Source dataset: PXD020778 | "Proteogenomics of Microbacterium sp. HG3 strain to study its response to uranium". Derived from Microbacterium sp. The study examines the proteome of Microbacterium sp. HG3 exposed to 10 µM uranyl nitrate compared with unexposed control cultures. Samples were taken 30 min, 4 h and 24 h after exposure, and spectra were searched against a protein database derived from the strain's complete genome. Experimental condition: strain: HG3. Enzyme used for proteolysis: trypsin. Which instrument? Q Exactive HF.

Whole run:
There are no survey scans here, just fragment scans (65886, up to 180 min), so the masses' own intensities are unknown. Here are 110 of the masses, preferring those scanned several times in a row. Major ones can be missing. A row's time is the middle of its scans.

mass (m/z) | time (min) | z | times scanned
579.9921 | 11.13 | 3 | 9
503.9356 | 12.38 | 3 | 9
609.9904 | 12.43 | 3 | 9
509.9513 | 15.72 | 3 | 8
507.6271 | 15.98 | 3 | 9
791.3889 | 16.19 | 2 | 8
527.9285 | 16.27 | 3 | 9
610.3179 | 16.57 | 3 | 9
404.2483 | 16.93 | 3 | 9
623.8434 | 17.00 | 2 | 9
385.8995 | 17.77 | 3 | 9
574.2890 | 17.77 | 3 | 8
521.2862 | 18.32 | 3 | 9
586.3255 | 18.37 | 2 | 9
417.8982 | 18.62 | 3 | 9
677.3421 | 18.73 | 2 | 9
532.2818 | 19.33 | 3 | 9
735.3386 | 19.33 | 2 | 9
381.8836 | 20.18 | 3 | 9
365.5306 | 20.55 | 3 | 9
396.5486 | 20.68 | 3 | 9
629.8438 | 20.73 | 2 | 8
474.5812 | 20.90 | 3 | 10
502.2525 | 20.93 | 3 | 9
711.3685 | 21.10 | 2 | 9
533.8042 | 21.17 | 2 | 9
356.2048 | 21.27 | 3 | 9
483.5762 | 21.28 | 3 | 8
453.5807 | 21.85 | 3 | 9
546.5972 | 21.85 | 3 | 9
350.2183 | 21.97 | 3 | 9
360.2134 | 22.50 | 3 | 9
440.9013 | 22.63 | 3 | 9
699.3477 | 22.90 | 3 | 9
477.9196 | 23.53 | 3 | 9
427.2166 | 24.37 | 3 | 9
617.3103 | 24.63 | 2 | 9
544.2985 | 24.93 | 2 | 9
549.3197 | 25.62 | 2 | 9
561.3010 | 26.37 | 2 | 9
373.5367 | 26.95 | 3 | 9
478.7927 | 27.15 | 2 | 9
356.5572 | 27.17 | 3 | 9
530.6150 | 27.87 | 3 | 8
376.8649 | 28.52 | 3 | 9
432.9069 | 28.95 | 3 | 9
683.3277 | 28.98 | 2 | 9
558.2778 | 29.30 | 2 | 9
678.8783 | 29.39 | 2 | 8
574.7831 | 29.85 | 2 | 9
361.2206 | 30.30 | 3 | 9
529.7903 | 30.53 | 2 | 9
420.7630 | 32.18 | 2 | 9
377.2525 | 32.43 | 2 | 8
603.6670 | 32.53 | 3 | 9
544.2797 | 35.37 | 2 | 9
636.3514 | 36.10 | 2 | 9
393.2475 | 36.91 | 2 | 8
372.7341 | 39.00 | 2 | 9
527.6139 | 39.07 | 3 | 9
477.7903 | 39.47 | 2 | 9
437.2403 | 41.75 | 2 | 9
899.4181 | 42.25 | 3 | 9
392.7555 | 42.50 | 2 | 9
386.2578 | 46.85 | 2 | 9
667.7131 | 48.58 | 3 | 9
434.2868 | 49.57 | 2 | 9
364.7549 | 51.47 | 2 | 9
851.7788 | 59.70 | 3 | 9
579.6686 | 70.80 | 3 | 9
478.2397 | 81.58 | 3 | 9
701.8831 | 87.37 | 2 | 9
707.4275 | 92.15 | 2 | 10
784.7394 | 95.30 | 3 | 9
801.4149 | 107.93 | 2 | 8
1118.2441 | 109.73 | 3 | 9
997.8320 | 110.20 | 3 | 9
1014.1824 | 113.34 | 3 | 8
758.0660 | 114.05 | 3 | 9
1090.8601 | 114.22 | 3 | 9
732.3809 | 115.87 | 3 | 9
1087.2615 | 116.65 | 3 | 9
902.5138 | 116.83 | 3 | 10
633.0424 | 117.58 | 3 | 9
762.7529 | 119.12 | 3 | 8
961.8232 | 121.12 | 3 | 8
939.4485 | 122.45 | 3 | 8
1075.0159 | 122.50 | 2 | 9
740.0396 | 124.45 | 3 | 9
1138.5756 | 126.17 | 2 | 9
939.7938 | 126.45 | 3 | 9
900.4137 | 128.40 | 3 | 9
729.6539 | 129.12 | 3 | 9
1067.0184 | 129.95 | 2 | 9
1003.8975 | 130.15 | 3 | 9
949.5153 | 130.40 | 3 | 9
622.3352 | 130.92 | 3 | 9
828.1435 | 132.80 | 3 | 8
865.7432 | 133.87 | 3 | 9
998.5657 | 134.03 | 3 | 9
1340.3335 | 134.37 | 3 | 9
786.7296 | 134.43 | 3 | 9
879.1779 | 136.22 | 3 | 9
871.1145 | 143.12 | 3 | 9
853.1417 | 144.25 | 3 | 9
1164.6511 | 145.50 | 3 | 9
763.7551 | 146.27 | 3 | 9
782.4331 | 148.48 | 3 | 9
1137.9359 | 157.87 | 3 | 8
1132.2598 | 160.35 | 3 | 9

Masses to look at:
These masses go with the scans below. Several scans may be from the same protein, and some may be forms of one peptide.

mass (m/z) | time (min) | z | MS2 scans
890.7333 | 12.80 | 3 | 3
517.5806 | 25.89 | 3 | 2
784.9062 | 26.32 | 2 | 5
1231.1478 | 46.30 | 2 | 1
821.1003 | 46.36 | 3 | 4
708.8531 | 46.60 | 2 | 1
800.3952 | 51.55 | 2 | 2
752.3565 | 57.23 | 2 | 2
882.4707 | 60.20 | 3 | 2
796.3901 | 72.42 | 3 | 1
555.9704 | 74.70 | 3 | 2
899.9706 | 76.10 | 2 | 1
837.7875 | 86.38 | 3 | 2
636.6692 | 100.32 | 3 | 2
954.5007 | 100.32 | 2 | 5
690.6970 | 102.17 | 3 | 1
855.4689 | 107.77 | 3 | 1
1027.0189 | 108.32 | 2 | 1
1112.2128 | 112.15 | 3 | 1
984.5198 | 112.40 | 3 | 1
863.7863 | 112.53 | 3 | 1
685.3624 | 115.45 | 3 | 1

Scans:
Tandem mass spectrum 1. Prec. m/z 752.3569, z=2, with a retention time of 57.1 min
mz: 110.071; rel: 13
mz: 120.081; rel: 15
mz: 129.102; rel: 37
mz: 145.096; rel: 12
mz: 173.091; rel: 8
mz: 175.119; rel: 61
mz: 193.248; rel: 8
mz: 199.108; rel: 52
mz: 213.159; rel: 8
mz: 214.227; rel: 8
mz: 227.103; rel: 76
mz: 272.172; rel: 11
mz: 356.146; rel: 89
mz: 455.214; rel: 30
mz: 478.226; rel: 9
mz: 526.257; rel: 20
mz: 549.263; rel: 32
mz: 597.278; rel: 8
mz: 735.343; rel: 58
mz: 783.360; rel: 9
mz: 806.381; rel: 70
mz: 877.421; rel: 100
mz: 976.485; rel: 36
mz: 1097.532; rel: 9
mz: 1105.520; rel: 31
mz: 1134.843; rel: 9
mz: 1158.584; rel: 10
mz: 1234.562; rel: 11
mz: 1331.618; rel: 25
Best candidate: ATPEEVAAWASTDR
Confidence in the match: confident
Peak assignments: 145.096 = a(2) | 173.091 = b(2) | 175.119 = y(1) | 199.108 = internal TP | 227.103 = internal PE | 356.146 = internal PEE | 455.214 = internal PEEV | 478.226 = y(4) | 549.263 = y(5) | 735.343 = y(6) | 806.381 = y(7) | 877.421 = y(8) | 976.485 = y(9) | 1105.520 = y(10) | 1234.562 = y(11) | 1331.618 = y(12)

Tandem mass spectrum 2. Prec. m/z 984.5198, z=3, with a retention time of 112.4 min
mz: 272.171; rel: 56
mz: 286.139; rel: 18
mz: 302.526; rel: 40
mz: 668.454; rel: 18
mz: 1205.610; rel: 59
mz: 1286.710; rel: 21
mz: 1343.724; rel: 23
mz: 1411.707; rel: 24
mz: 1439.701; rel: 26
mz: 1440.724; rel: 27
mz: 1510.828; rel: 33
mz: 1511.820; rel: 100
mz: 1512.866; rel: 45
Best candidate: RLTISATEFADYAPAGPDEYLGLLLPR isolated at M+2
Confidence in the match: possible
Peak assignments: 272.171 = y(2) | 668.454 = y(6) | 1205.610 = b(11) | 1439.701 = b(13) | 1510.828 = y(14) | 1511.820 = y(14) iso1

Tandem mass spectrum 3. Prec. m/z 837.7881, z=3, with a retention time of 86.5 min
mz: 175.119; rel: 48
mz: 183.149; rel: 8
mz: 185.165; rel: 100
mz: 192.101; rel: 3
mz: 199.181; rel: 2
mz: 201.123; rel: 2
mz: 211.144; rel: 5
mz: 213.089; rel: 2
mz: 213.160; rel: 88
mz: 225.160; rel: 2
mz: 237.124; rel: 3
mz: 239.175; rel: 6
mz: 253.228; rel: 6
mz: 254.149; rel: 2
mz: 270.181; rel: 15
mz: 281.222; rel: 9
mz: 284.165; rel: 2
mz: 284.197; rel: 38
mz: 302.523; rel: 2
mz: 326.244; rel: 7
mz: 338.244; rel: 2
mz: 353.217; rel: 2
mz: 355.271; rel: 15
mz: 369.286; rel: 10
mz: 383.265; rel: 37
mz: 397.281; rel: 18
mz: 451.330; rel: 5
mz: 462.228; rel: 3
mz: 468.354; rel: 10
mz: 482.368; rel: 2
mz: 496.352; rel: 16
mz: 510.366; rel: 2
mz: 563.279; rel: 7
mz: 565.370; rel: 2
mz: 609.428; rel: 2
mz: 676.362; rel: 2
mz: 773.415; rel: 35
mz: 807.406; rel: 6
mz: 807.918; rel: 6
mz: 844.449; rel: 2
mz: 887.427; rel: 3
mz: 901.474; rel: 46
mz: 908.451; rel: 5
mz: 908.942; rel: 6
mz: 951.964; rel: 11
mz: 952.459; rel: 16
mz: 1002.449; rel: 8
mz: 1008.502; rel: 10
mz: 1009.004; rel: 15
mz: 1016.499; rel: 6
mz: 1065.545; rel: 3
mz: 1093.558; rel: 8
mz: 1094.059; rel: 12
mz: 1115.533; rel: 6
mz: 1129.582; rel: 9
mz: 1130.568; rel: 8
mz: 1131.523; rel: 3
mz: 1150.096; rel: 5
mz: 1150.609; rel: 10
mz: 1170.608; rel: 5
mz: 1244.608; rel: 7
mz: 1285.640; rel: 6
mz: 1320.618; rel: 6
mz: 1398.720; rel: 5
Best candidate: IVLGLLSSDGGRVDLDGAPLTTADR
Confidence in the match: confident
Peak assignments: 175.119 = y(1) | 183.149 = internal PL-CO | 185.165 = a(2) | 201.123 = internal LS | 211.144 = internal PL | 213.160 = b(2) | 270.181 = internal VLG | 284.197 = internal LGL | 326.244 = b(3) | 355.271 = a(4) | 383.265 = b(4) | 397.281 = internal LGLL | 462.228 = y(4) | 468.354 = a(5) | 496.352 = b(5) | 563.279 = y(5) | 609.428 = b(6) | 676.362 = y(6) | 773.415 = y(7) | 807.406 = y(16) 2+ | 844.449 = y(8) | 901.474 = y(9) | 908.451 = y(18) 2+ | 951.964 = y(19) 2+ | 952.459 = y(19) 2+ iso1 | 1008.502 = y(20) 2+ | 1009.004 = y(20) 2+ iso1 | 1016.499 = y(10) | 1093.558 = y(22) 2+ | 1094.059 = y(22) 2+ iso1 | 1129.582 = y(11) | 1150.096 = y(23) 2+ | 1244.608 = y(12)

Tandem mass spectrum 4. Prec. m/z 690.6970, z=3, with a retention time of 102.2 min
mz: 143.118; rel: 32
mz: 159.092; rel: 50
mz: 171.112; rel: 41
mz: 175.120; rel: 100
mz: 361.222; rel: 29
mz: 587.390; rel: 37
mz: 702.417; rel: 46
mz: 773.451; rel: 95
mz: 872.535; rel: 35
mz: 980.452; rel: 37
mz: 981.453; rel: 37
Best candidate: YVDRM(ox)DLAFAVADLIVSR
Confidence in the match: probable
Peak assignments: 143.118 = internal AV-CO | 171.112 = internal AV | 175.120 = y(1) | 361.222 = y(3) | 587.390 = y(5) | 702.417 = y(6) | 773.451 = y(7) | 872.535 = y(8) | 980.452 = b(8) | 981.453 = b(8) iso1

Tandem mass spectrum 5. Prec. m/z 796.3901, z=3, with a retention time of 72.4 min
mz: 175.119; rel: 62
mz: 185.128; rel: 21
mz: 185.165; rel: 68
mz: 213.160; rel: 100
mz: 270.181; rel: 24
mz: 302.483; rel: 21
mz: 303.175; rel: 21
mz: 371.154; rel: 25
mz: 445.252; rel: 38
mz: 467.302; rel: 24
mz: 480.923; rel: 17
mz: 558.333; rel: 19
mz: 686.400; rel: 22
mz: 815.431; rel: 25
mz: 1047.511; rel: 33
Best candidate: VLGLTPGTDPC(cam)SAAC(cam)AEQLAAGAR isolated at M+1
Confidence in the match: probable
Peak assignments: 175.119 = y(1) | 185.128 = internal LA | 185.165 = a(2) | 213.160 = b(2) | 270.181 = b(3) | 303.175 = y(3) | 371.154 = internal PGTD | 445.252 = y(5) | 558.333 = y(6) | 686.400 = y(7) | 815.431 = y(8)

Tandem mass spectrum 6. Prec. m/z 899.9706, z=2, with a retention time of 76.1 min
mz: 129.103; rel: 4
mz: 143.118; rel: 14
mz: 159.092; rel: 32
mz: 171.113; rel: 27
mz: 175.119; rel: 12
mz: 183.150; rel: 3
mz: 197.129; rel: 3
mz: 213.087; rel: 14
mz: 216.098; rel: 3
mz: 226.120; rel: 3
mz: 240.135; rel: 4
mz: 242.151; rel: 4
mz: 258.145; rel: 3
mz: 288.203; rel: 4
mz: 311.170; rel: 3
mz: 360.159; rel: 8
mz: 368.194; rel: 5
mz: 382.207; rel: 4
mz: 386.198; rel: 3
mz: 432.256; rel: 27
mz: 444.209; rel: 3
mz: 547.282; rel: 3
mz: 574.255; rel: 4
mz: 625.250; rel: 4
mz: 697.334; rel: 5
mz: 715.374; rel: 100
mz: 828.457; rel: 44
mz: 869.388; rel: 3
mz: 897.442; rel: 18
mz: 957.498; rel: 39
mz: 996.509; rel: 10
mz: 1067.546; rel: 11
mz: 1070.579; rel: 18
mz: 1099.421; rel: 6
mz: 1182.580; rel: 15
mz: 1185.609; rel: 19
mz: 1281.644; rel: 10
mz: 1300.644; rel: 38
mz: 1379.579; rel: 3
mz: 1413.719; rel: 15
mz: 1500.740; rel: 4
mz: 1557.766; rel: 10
Best candidate: VAAGSLDDLELPADGSLR
Confidence in the match: probable
Peak assignments: 143.118 = a(2) | 171.113 = b(2) | 175.119 = y(1) | 216.098 = internal AGS | 240.135 = internal GSL-H2O | 242.151 = b(3) | 258.145 = internal GSL | 288.203 = y(2) | 368.194 = b(5)-H2O | 386.198 = b(5) | 432.256 = y(4) | 547.282 = y(5) | 715.374 = y(7) | 828.457 = y(8) | 957.498 = y(9) | 1070.579 = y(10) | 1185.609 = y(11) | 1300.644 = y(12) | 1413.719 = y(13) | 1500.740 = y(14) | 1557.766 = y(15)

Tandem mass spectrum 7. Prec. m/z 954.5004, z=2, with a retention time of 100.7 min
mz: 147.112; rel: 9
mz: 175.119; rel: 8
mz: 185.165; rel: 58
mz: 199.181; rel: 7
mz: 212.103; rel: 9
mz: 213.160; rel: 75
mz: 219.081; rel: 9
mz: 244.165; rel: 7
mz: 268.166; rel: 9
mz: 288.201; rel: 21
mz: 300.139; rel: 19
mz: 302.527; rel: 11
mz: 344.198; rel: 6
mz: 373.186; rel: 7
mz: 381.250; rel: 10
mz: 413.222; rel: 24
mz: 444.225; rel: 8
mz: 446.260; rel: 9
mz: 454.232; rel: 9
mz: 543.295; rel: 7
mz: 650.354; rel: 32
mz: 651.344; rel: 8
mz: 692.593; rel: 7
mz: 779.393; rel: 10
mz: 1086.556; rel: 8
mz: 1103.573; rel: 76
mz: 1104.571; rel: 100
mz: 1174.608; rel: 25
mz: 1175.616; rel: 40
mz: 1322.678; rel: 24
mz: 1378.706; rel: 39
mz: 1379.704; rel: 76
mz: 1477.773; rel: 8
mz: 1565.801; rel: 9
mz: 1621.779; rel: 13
Best candidate: VLMSVGFAPNIEGFGLEK
Confidence in the match: confident
Peak assignments: 147.112 = y(1) | 185.165 = a(2) | 212.103 = internal PN | 213.160 = b(2) | 219.081 = internal MS | 344.198 = b(3) | 373.186 = internal GFAP | 413.222 = b(4)-H2O | 446.260 = y(4) | 454.232 = internal PNIE | 650.354 = y(6) | 779.393 = y(7) | 1086.556 = y(10)-NH3 | 1103.573 = y(10) | 1104.571 = y(10) iso1 | 1174.608 = y(11) | 1378.706 = y(13) | 1477.773 = y(14)

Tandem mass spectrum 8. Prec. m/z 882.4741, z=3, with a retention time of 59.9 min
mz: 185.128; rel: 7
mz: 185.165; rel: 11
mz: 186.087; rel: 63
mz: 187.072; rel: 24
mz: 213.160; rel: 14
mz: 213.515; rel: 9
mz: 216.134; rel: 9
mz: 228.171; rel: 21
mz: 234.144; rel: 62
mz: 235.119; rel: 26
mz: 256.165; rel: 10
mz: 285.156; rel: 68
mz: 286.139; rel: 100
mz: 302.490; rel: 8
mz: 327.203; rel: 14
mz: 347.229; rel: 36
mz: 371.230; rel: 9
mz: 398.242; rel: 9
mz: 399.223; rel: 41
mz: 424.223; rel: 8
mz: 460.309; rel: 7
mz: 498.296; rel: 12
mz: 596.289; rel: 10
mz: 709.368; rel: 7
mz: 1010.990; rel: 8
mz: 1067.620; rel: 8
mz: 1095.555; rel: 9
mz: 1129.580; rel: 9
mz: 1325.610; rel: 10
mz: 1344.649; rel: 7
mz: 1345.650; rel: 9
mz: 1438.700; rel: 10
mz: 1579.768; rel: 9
Best candidate: no reliable match

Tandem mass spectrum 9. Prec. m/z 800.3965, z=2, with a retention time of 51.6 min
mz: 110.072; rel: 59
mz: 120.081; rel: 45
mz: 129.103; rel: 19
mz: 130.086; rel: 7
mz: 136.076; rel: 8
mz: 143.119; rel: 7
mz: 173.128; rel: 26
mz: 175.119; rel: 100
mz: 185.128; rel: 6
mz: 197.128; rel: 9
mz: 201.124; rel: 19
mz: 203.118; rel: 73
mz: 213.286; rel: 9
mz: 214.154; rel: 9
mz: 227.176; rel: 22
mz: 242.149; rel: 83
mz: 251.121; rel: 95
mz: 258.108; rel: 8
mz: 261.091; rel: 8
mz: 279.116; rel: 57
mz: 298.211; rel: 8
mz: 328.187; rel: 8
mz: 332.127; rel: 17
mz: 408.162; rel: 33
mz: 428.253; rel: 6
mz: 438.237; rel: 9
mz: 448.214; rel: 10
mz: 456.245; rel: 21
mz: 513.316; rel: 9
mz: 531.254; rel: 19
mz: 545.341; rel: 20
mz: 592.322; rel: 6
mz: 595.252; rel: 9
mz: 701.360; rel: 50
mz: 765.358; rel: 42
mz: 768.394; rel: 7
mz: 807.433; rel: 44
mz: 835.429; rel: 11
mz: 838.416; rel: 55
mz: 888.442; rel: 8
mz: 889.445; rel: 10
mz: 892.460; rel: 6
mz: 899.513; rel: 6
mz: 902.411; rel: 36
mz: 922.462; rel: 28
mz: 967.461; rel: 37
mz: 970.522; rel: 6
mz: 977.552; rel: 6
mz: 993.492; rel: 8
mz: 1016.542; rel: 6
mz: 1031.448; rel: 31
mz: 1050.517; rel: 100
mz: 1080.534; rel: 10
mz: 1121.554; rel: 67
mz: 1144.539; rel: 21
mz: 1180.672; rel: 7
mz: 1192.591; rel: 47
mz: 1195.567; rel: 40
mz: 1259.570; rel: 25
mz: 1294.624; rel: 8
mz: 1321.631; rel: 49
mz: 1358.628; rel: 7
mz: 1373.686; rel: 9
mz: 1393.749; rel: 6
Best candidate: AGIVDLEHGIM(ox)ASDR
Confidence in the match: confident
Peak assignments: 110.072 = immonium H | 175.119 = y(1) | 214.154 = a(3) | 242.149 = b(3) | 328.187 = internal IVD | 438.237 = b(5)-H2O | 448.214 = y(4) | 456.245 = b(5) | 531.254 = y(5)-CH4SO | 595.252 = y(5) | 701.360 = y(7)-CH4SO | 765.358 = y(7) | 768.394 = precursor-CH4SO 2+ | 835.429 = b(8) | 838.416 = y(8)-CH4SO | 892.460 = b(9) | 902.411 = y(8) | 967.461 = y(9)-CH4SO | 1031.448 = y(9) | 1080.534 = y(10)-CH4SO | 1144.539 = y(10) | 1195.567 = y(11)-CH4SO | 1259.570 = y(11) | 1358.628 = y(12)
Likely also present: FMEAAGADFDELKR (2+, m/z 800.38): 279.116 = b(2) | 545.341 = y(4) | 807.433 = y(6) | 922.462 = y(7) | 993.492 = y(8) | 1050.517 = y(9) | 1121.554 = y(10) | 1192.591 = y(11) | 1321.631 = y(12)

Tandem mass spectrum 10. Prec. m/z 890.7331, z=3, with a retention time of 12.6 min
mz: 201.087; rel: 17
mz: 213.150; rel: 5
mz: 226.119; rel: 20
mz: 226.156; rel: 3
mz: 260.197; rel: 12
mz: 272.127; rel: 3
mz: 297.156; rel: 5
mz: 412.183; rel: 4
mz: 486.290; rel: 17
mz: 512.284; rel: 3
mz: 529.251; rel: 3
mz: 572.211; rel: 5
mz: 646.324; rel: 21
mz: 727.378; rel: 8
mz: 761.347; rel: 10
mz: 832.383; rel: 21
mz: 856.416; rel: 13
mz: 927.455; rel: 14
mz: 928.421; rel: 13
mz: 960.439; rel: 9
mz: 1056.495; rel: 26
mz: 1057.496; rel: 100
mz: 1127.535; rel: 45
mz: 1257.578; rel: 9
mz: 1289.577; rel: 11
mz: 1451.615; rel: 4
Best candidate: no confident match

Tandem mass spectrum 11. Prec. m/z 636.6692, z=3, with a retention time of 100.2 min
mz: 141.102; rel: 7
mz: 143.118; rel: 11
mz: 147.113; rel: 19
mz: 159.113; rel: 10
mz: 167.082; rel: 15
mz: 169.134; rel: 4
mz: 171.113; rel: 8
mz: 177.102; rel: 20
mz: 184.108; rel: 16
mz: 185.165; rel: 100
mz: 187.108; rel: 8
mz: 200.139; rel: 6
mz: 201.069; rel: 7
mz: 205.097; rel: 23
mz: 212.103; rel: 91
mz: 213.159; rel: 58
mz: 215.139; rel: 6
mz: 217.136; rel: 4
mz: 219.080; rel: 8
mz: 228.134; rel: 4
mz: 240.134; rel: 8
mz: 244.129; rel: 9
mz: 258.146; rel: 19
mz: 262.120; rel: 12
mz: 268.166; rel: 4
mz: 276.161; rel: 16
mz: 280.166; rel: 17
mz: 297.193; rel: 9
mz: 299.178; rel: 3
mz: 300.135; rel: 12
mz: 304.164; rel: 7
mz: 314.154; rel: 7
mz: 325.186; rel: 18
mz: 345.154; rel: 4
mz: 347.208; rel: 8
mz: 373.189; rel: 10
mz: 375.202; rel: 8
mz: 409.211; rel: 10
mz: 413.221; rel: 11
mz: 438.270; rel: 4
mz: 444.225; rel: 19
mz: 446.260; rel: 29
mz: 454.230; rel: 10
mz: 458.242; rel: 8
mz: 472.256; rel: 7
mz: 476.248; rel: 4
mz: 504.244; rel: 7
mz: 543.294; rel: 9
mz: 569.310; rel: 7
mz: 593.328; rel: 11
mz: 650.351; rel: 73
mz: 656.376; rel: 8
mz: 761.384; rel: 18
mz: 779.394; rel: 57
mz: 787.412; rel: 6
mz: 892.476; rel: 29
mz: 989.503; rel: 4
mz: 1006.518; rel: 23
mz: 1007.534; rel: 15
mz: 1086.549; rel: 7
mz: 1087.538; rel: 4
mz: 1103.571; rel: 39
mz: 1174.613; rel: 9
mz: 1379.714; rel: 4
The same neutral mass as scan 7, at another charge and at about the same time. Recurring here: scan 7's b(2), y(1), y(4), y(6), y(7), y(10) and y(11).
Best candidate: VLMSVGFAPNIEGFGLEK
Confidence in the match: confident
Peak assignments: 143.118 = internal GL-CO | 147.113 = y(1) | 159.113 = internal SV-CO | 171.113 = internal GL | 177.102 = internal GF-CO | 184.108 = internal PN-CO | 185.165 = a(2) | 187.108 = internal SV | 200.139 = internal NI-CO | 201.069 = internal MS-H2O | 205.097 = internal GF | 212.103 = internal PN | 213.159 = b(2) | 219.080 = internal MS | 228.134 = internal NI | 244.129 = internal SVG | 258.146 = y(2)-H2O | 262.120 = internal GFG | 304.164 = internal VGF | 325.186 = internal PNI | 373.189 = internal GFAP | 375.202 = internal VGFA | 413.221 = b(4)-H2O | 446.260 = y(4) | 454.230 = internal PNIE | 569.310 = b(6)-H2O | 593.328 = y(5) | 650.351 = y(6) | 761.384 = y(7)-H2O | 779.394 = y(7) | 787.412 = b(8)-H2O | 892.476 = y(8) | 1006.518 = y(9) | 1086.549 = y(10)-NH3 | 1103.571 = y(10) | 1174.613 = y(11)

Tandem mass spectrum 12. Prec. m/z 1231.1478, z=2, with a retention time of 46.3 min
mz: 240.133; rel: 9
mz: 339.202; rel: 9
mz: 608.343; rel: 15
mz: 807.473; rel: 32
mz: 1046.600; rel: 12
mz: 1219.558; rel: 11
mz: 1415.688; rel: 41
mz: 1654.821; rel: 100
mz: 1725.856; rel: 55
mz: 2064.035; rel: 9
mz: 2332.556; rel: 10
Best candidate: KAPTPAAVAPAAPVPAASSTSAEWGR
Confidence in the match: possible
Peak assignments: 240.133 = internal PAA | 339.202 = internal PAAV | 807.473 = b(9) | 1046.600 = b(12) | 1415.688 = y(14) | 1654.821 = y(17) | 1725.856 = y(18) | 2064.035 = y(22)

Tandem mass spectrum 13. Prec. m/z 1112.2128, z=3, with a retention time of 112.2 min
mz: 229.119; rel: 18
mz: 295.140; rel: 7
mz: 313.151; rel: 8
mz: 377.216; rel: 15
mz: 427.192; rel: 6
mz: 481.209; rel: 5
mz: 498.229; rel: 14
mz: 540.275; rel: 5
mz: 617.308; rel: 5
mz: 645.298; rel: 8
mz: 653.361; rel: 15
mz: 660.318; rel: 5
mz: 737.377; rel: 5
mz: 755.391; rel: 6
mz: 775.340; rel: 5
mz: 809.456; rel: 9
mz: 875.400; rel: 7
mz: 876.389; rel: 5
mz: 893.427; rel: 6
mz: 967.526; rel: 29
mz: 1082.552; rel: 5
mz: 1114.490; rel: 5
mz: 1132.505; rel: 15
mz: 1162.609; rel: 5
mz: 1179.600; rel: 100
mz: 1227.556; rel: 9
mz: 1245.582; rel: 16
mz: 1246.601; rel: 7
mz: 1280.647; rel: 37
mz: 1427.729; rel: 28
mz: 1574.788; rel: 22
Best candidate: no reliable match

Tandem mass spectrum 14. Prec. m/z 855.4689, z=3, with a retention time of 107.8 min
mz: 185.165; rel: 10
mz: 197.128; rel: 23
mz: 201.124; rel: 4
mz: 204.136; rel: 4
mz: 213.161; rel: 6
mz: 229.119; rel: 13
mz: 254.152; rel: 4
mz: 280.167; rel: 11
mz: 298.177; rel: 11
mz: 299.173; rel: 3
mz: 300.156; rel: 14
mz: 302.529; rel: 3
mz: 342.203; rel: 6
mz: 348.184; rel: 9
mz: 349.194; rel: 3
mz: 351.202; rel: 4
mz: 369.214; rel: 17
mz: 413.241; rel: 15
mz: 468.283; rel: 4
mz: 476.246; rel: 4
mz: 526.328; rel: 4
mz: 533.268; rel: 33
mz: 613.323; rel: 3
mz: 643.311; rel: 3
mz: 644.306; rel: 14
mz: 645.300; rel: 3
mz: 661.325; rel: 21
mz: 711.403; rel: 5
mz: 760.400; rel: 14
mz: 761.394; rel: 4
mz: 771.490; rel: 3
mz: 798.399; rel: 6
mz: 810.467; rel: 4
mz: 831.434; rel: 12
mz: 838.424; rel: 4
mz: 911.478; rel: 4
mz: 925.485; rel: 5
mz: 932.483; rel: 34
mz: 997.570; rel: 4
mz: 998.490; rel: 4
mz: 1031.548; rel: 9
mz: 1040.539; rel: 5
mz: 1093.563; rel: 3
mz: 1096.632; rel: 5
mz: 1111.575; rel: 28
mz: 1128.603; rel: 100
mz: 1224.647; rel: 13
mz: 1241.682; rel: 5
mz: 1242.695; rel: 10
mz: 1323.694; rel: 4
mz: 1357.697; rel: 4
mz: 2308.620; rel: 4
Best candidate: IDLALGQVDDALVIPVTAVQGGAGSGK
Confidence in the match: confident
Peak assignments: 185.165 = internal LV-CO | 197.128 = internal PV | 201.124 = a(2) | 204.136 = y(2) | 213.161 = internal LV | 229.119 = b(2) | 280.167 = internal PVT-H2O | 298.177 = internal PVT | 299.173 = internal LGQ | 300.156 = internal DLA | 342.203 = b(3) | 348.184 = y(4) | 369.214 = internal PVTA | 413.241 = b(4) | 468.283 = internal PVTAV | 476.246 = y(6) | 526.328 = b(5) | 533.268 = y(7) | 643.311 = y(8)-H2O | 644.306 = y(8)-NH3 | 661.325 = y(8) | 711.403 = b(7) | 760.400 = y(9) | 810.467 = b(8) | 831.434 = y(10) | 925.485 = b(9) | 932.483 = y(11) | 1031.548 = y(12) | 1040.539 = b(10) | 1093.563 = b(11)-H2O | 1111.575 = b(11) | 1128.603 = y(13) | 1224.647 = b(12) | 1241.682 = y(14) | 1323.694 = b(13)

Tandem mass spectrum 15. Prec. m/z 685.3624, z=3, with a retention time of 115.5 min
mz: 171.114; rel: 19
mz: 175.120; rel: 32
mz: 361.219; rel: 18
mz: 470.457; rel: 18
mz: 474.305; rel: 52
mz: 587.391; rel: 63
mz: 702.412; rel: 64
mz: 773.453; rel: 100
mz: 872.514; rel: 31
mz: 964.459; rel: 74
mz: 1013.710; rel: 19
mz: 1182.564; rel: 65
Against scan 4, this peptide measures about 16.00 Da lighter. Shared peaks include that scan's y(1), y(3), y(5), y(6) and y(7). Moved by the same mass: that scan's b(8) to 964.459.
Best candidate: YVDRMDLAFAVADLIVSR
Confidence in the match: probable
Peak assignments: 171.114 = internal AV | 175.120 = y(1) | 361.219 = y(3) | 474.305 = y(4) | 587.391 = y(5) | 702.412 = y(6) | 773.453 = y(7) | 872.514 = y(8) | 964.459 = b(8) | 1182.564 = b(10)

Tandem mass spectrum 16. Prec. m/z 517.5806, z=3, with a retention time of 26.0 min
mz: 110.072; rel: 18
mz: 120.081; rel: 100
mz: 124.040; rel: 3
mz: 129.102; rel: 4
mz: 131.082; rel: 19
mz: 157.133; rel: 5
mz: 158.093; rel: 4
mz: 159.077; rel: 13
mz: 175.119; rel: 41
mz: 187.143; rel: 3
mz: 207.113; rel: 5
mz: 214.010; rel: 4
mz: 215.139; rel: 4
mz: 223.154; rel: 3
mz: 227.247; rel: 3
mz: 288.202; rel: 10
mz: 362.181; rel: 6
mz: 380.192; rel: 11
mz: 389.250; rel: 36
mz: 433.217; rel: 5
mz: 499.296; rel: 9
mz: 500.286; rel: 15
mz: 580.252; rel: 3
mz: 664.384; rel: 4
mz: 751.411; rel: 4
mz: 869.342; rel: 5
Best candidate: EIHAM(ox)SDSFQTLR
Confidence in the match: confident
From: Cell division protein ZapE (zapE, A0ACD4BBT9, Microbacterium maritypicum)
Peak assignments: 110.072 = immonium H | 120.081 = immonium F | 158.093 = y(1)-NH3 | 175.119 = y(1) | 215.139 = a(2) | 288.202 = y(2) | 362.181 = b(3)-H2O | 380.192 = b(3) | 389.250 = y(3) | 433.217 = b(4)-H2O | 499.296 = y(4)-H2O | 500.286 = y(4)-NH3 | 580.252 = b(5)-H2O | 664.384 = y(5) | 751.411 = y(6) | 869.342 = b(8)-H2O

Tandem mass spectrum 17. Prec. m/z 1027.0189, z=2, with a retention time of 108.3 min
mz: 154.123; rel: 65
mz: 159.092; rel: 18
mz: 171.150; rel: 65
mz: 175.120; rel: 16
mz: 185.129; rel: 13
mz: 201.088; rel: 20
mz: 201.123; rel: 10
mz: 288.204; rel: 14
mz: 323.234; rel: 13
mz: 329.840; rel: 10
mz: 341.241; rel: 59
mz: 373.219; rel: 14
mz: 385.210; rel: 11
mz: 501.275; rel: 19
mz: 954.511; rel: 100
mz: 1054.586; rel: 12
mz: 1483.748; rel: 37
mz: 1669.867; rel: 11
Best candidate: AIAEWWDQVPWAVQPTR
Confidence in the match: probable
Peak assignments: 159.092 = immonium W | 175.120 = y(1) | 185.129 = b(2) | 373.219 = y(3) | 385.210 = b(4) | 501.275 = y(4) | 954.511 = y(8)

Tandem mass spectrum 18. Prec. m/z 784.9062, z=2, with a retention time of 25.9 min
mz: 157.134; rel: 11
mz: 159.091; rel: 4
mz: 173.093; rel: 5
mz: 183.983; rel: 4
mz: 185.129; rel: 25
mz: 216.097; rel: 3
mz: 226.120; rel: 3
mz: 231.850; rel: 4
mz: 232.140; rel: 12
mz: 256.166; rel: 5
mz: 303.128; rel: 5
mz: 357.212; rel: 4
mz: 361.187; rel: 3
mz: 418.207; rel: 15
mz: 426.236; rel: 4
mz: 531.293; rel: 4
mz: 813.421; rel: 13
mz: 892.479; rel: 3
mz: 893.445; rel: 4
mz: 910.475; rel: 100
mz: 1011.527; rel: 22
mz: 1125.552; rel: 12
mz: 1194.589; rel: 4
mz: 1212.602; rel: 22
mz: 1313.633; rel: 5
Best candidate: LAATSNTPPNALGEGR
Confidence in the match: confident
From: Cell division protein ZapE (zapE, A0ACD4BBT9, Microbacterium maritypicum)
Peak assignments: 157.134 = a(2) | 173.093 = internal AT | 185.129 = b(2) | 216.097 = internal NT | 232.140 = y(2) | 256.166 = b(3) | 303.128 = internal TSN | 357.212 = b(4) | 361.187 = y(3) | 418.207 = y(4) | 426.236 = b(5)-H2O | 531.293 = y(5) | 813.421 = y(8) | 892.479 = y(9)-H2O | 893.445 = y(9)-NH3 | 910.475 = y(9) | 1011.527 = y(10) | 1125.552 = y(11) | 1194.589 = y(12)-H2O | 1212.602 = y(12) | 1313.633 = y(13)

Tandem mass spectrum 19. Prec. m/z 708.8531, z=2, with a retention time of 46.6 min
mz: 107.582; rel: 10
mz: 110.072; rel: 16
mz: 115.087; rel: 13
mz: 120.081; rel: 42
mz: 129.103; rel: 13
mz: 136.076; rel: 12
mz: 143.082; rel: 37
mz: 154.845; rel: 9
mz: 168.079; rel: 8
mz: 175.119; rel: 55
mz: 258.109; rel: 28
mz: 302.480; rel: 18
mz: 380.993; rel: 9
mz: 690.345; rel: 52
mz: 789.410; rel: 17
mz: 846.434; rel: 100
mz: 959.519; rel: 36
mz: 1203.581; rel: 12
Best candidate: AAADELGVSEDAIR
Confidence in the match: confident
Peak assignments: 115.087 = a(2) | 143.082 = b(2) | 175.119 = y(1) | 258.109 = internal AAD | 690.345 = y(6) | 789.410 = y(7) | 846.434 = y(8) | 959.519 = y(9) | 1203.581 = y(11)

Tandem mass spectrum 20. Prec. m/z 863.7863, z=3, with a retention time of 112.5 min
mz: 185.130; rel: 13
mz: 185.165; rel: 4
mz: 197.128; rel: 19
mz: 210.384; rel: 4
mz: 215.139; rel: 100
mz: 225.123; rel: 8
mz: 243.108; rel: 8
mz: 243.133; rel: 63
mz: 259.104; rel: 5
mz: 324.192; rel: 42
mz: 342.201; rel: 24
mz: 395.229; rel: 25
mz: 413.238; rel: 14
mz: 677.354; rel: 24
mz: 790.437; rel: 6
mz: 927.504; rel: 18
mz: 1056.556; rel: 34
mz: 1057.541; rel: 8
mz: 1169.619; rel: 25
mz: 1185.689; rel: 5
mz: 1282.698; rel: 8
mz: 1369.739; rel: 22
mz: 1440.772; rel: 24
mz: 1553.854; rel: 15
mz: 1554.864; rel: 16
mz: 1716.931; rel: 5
Best candidate: EIVAMSGNAYLASLIEHLSSQTVR
Confidence in the match: confident
From: FadR family transcriptional regulator (NMQ05_16090, A0ACD4B4R3, Microbacterium maritypicum)
Peak assignments: 185.130 = internal LA | 215.139 = a(2) | 225.123 = b(2)-H2O | 243.108 = internal GNA | 243.133 = b(2) | 259.104 = internal SGN | 324.192 = b(3)-H2O | 342.201 = b(3) | 395.229 = b(4)-H2O | 413.238 = b(4) | 677.354 = y(6) | 790.437 = y(7) | 927.504 = y(8) | 1056.556 = y(9) | 1169.619 = y(10) | 1282.698 = y(11) | 1369.739 = y(12) | 1440.772 = y(13) | 1553.854 = y(14) | 1554.864 = y(14) iso1 | 1716.931 = y(15)

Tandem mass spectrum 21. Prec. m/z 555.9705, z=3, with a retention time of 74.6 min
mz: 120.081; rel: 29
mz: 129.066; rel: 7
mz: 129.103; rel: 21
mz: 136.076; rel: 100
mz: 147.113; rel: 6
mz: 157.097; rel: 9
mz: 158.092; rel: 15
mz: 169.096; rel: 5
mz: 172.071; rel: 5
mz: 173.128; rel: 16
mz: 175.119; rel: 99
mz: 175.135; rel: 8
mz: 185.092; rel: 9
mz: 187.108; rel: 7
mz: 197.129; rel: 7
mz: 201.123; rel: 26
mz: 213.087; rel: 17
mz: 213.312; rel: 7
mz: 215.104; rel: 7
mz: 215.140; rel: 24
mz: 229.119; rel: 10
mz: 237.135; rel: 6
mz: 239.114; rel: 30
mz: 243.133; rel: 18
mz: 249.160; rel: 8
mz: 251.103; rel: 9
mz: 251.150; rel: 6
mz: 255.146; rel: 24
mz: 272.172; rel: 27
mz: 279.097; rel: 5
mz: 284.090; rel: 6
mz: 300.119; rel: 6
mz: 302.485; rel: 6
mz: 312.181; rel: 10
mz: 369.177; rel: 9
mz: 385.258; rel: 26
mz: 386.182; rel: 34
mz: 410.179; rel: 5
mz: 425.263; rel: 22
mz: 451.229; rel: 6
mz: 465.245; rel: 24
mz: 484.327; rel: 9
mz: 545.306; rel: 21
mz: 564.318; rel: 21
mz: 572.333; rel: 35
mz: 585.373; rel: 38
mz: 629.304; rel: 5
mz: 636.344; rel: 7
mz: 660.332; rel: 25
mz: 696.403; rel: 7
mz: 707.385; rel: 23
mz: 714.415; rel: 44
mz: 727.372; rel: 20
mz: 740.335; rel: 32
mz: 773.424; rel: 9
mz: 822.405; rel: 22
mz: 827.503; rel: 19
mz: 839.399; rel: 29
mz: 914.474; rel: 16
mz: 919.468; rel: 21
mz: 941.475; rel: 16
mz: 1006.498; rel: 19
Best candidate: THFPEQVLETVIPR
Confidence in the match: confident
From: Chromosome partitioning protein (MLI01_01710, A0A4Y4B102, Microbacterium maritypicum)
Peak assignments: 120.081 = immonium F | 158.092 = y(1)-NH3 | 175.119 = y(1) | 239.114 = b(2) | 255.146 = y(2)-NH3 | 272.172 = y(2) | 385.258 = y(3) | 386.182 = b(3) | 484.327 = y(4) | 585.373 = y(5) | 696.403 = y(6)-H2O | 714.415 = y(6) | 740.335 = b(6) | 827.503 = y(7) | 839.399 = b(7)

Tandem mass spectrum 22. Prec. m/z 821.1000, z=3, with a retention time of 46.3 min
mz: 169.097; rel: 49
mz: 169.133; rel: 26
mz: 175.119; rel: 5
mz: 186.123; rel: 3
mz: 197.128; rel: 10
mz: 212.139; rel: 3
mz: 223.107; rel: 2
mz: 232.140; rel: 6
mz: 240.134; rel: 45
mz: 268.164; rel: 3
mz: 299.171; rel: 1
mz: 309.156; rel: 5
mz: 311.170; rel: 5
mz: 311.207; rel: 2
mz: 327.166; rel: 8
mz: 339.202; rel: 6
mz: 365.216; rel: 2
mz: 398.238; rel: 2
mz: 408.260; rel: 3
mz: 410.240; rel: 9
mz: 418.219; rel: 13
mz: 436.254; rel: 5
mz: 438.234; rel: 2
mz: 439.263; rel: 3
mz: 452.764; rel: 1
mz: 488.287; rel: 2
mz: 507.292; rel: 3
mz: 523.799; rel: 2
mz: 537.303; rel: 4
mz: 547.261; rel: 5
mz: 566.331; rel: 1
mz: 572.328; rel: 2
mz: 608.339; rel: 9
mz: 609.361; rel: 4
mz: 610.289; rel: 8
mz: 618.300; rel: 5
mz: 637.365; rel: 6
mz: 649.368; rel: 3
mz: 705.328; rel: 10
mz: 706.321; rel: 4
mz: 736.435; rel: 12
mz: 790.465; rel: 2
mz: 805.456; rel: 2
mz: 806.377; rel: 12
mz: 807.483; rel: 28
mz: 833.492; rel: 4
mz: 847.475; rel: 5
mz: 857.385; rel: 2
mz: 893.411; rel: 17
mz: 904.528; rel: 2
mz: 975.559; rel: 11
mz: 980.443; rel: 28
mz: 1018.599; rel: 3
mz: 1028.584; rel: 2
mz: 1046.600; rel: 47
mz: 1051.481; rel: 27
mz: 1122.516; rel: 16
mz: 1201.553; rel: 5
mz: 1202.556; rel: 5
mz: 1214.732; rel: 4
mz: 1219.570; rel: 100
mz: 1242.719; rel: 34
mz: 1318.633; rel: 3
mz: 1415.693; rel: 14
Best candidate: KAPTPAAVAPAAPVPAASSTSAEWGR
Confidence in the match: confident
Peak assignments: 169.097 = internal AP | 169.133 = internal PV-CO | 175.119 = y(1) | 197.128 = internal PV | 232.140 = y(2) | 240.134 = internal PAA | 268.164 = internal VAP | 311.170 = internal APAA | 327.166 = internal PAAS | 339.202 = internal PAAV | 365.216 = internal APVP | 398.238 = b(4) | 410.240 = internal PAAVA | 418.219 = y(3) | 436.254 = internal PAAPV | 438.234 = internal PTPAA | 452.764 = b(10) 2+ | 488.287 = b(11) 2+ | 507.292 = internal PAAVAP | 523.799 = b(12) 2+ | 537.303 = internal PTPAAV | 547.261 = y(4) | 566.331 = b(6) | 572.328 = b(13) 2+ | 610.289 = y(12) 2+ | 618.300 = y(5) | 637.365 = b(7) | 705.328 = y(6) | 736.435 = b(8) | 806.377 = y(7) | 893.411 = y(8) | 904.528 = b(10) | 975.559 = b(11) | 980.443 = y(9) | 1018.599 = a(12) | 1028.584 = b(12)-H2O | 1046.600 = b(12) | 1051.481 = y(10) | 1122.516 = y(11) | 1201.553 = y(12)-H2O | 1202.556 = y(12)-NH3 | 1214.732 = a(14) | 1219.570 = y(12) | 1242.719 = b(14) | 1318.633 = y(13) | 1415.693 = y(14)

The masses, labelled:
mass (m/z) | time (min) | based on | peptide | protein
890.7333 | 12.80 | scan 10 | unassigned | -
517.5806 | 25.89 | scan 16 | EIHAM(ox)SDSFQTLR | zapE
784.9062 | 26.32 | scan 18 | LAATSNTPPNALGEGR | zapE
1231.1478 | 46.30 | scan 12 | KAPTPAAVAPAAPVPAASSTSAEWGR (uncertain) | -
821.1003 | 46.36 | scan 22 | KAPTPAAVAPAAPVPAASSTSAEWGR | -
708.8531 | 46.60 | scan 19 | AAADELGVSEDAIR | -
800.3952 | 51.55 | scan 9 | AGIVDLEHGIM(ox)ASDR | -
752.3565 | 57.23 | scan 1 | ATPEEVAAWASTDR | -
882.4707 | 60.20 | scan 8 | unassigned | -
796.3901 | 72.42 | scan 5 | VLGLTPGTDPC(cam)SAAC(cam)AEQLAAGAR isolated at M+1 | -
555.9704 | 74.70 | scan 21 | THFPEQVLETVIPR | Chromosome partitioning protein (A0A4Y4B102)
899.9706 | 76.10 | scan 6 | VAAGSLDDLELPADGSLR | -
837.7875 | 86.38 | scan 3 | IVLGLLSSDGGRVDLDGAPLTTADR | -
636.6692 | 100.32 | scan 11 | VLMSVGFAPNIEGFGLEK | -
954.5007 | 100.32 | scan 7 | VLMSVGFAPNIEGFGLEK | -
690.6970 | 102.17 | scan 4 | YVDRM(ox)DLAFAVADLIVSR | -
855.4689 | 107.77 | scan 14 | IDLALGQVDDALVIPVTAVQGGAGSGK | -
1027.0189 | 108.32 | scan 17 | AIAEWWDQVPWAVQPTR | -
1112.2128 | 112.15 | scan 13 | unassigned | -
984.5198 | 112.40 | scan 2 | RLTISATEFADYAPAGPDEYLGLLLPR isolated at M+2 (uncertain) | -
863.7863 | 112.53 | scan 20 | EIVAMSGNAYLASLIEHLSSQTVR | FadR family transcriptional regulator (A0ACD4B4R3)
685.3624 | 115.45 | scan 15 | YVDRMDLAFAVADLIVSR | -

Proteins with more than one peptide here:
- Scans 16 and 18: 2 peptides of Cell division protein ZapE (zapE, A0ACD4BBT9, Microbacterium maritypicum). These scans cover residues 174-189 and 198-210 of its 345 residues.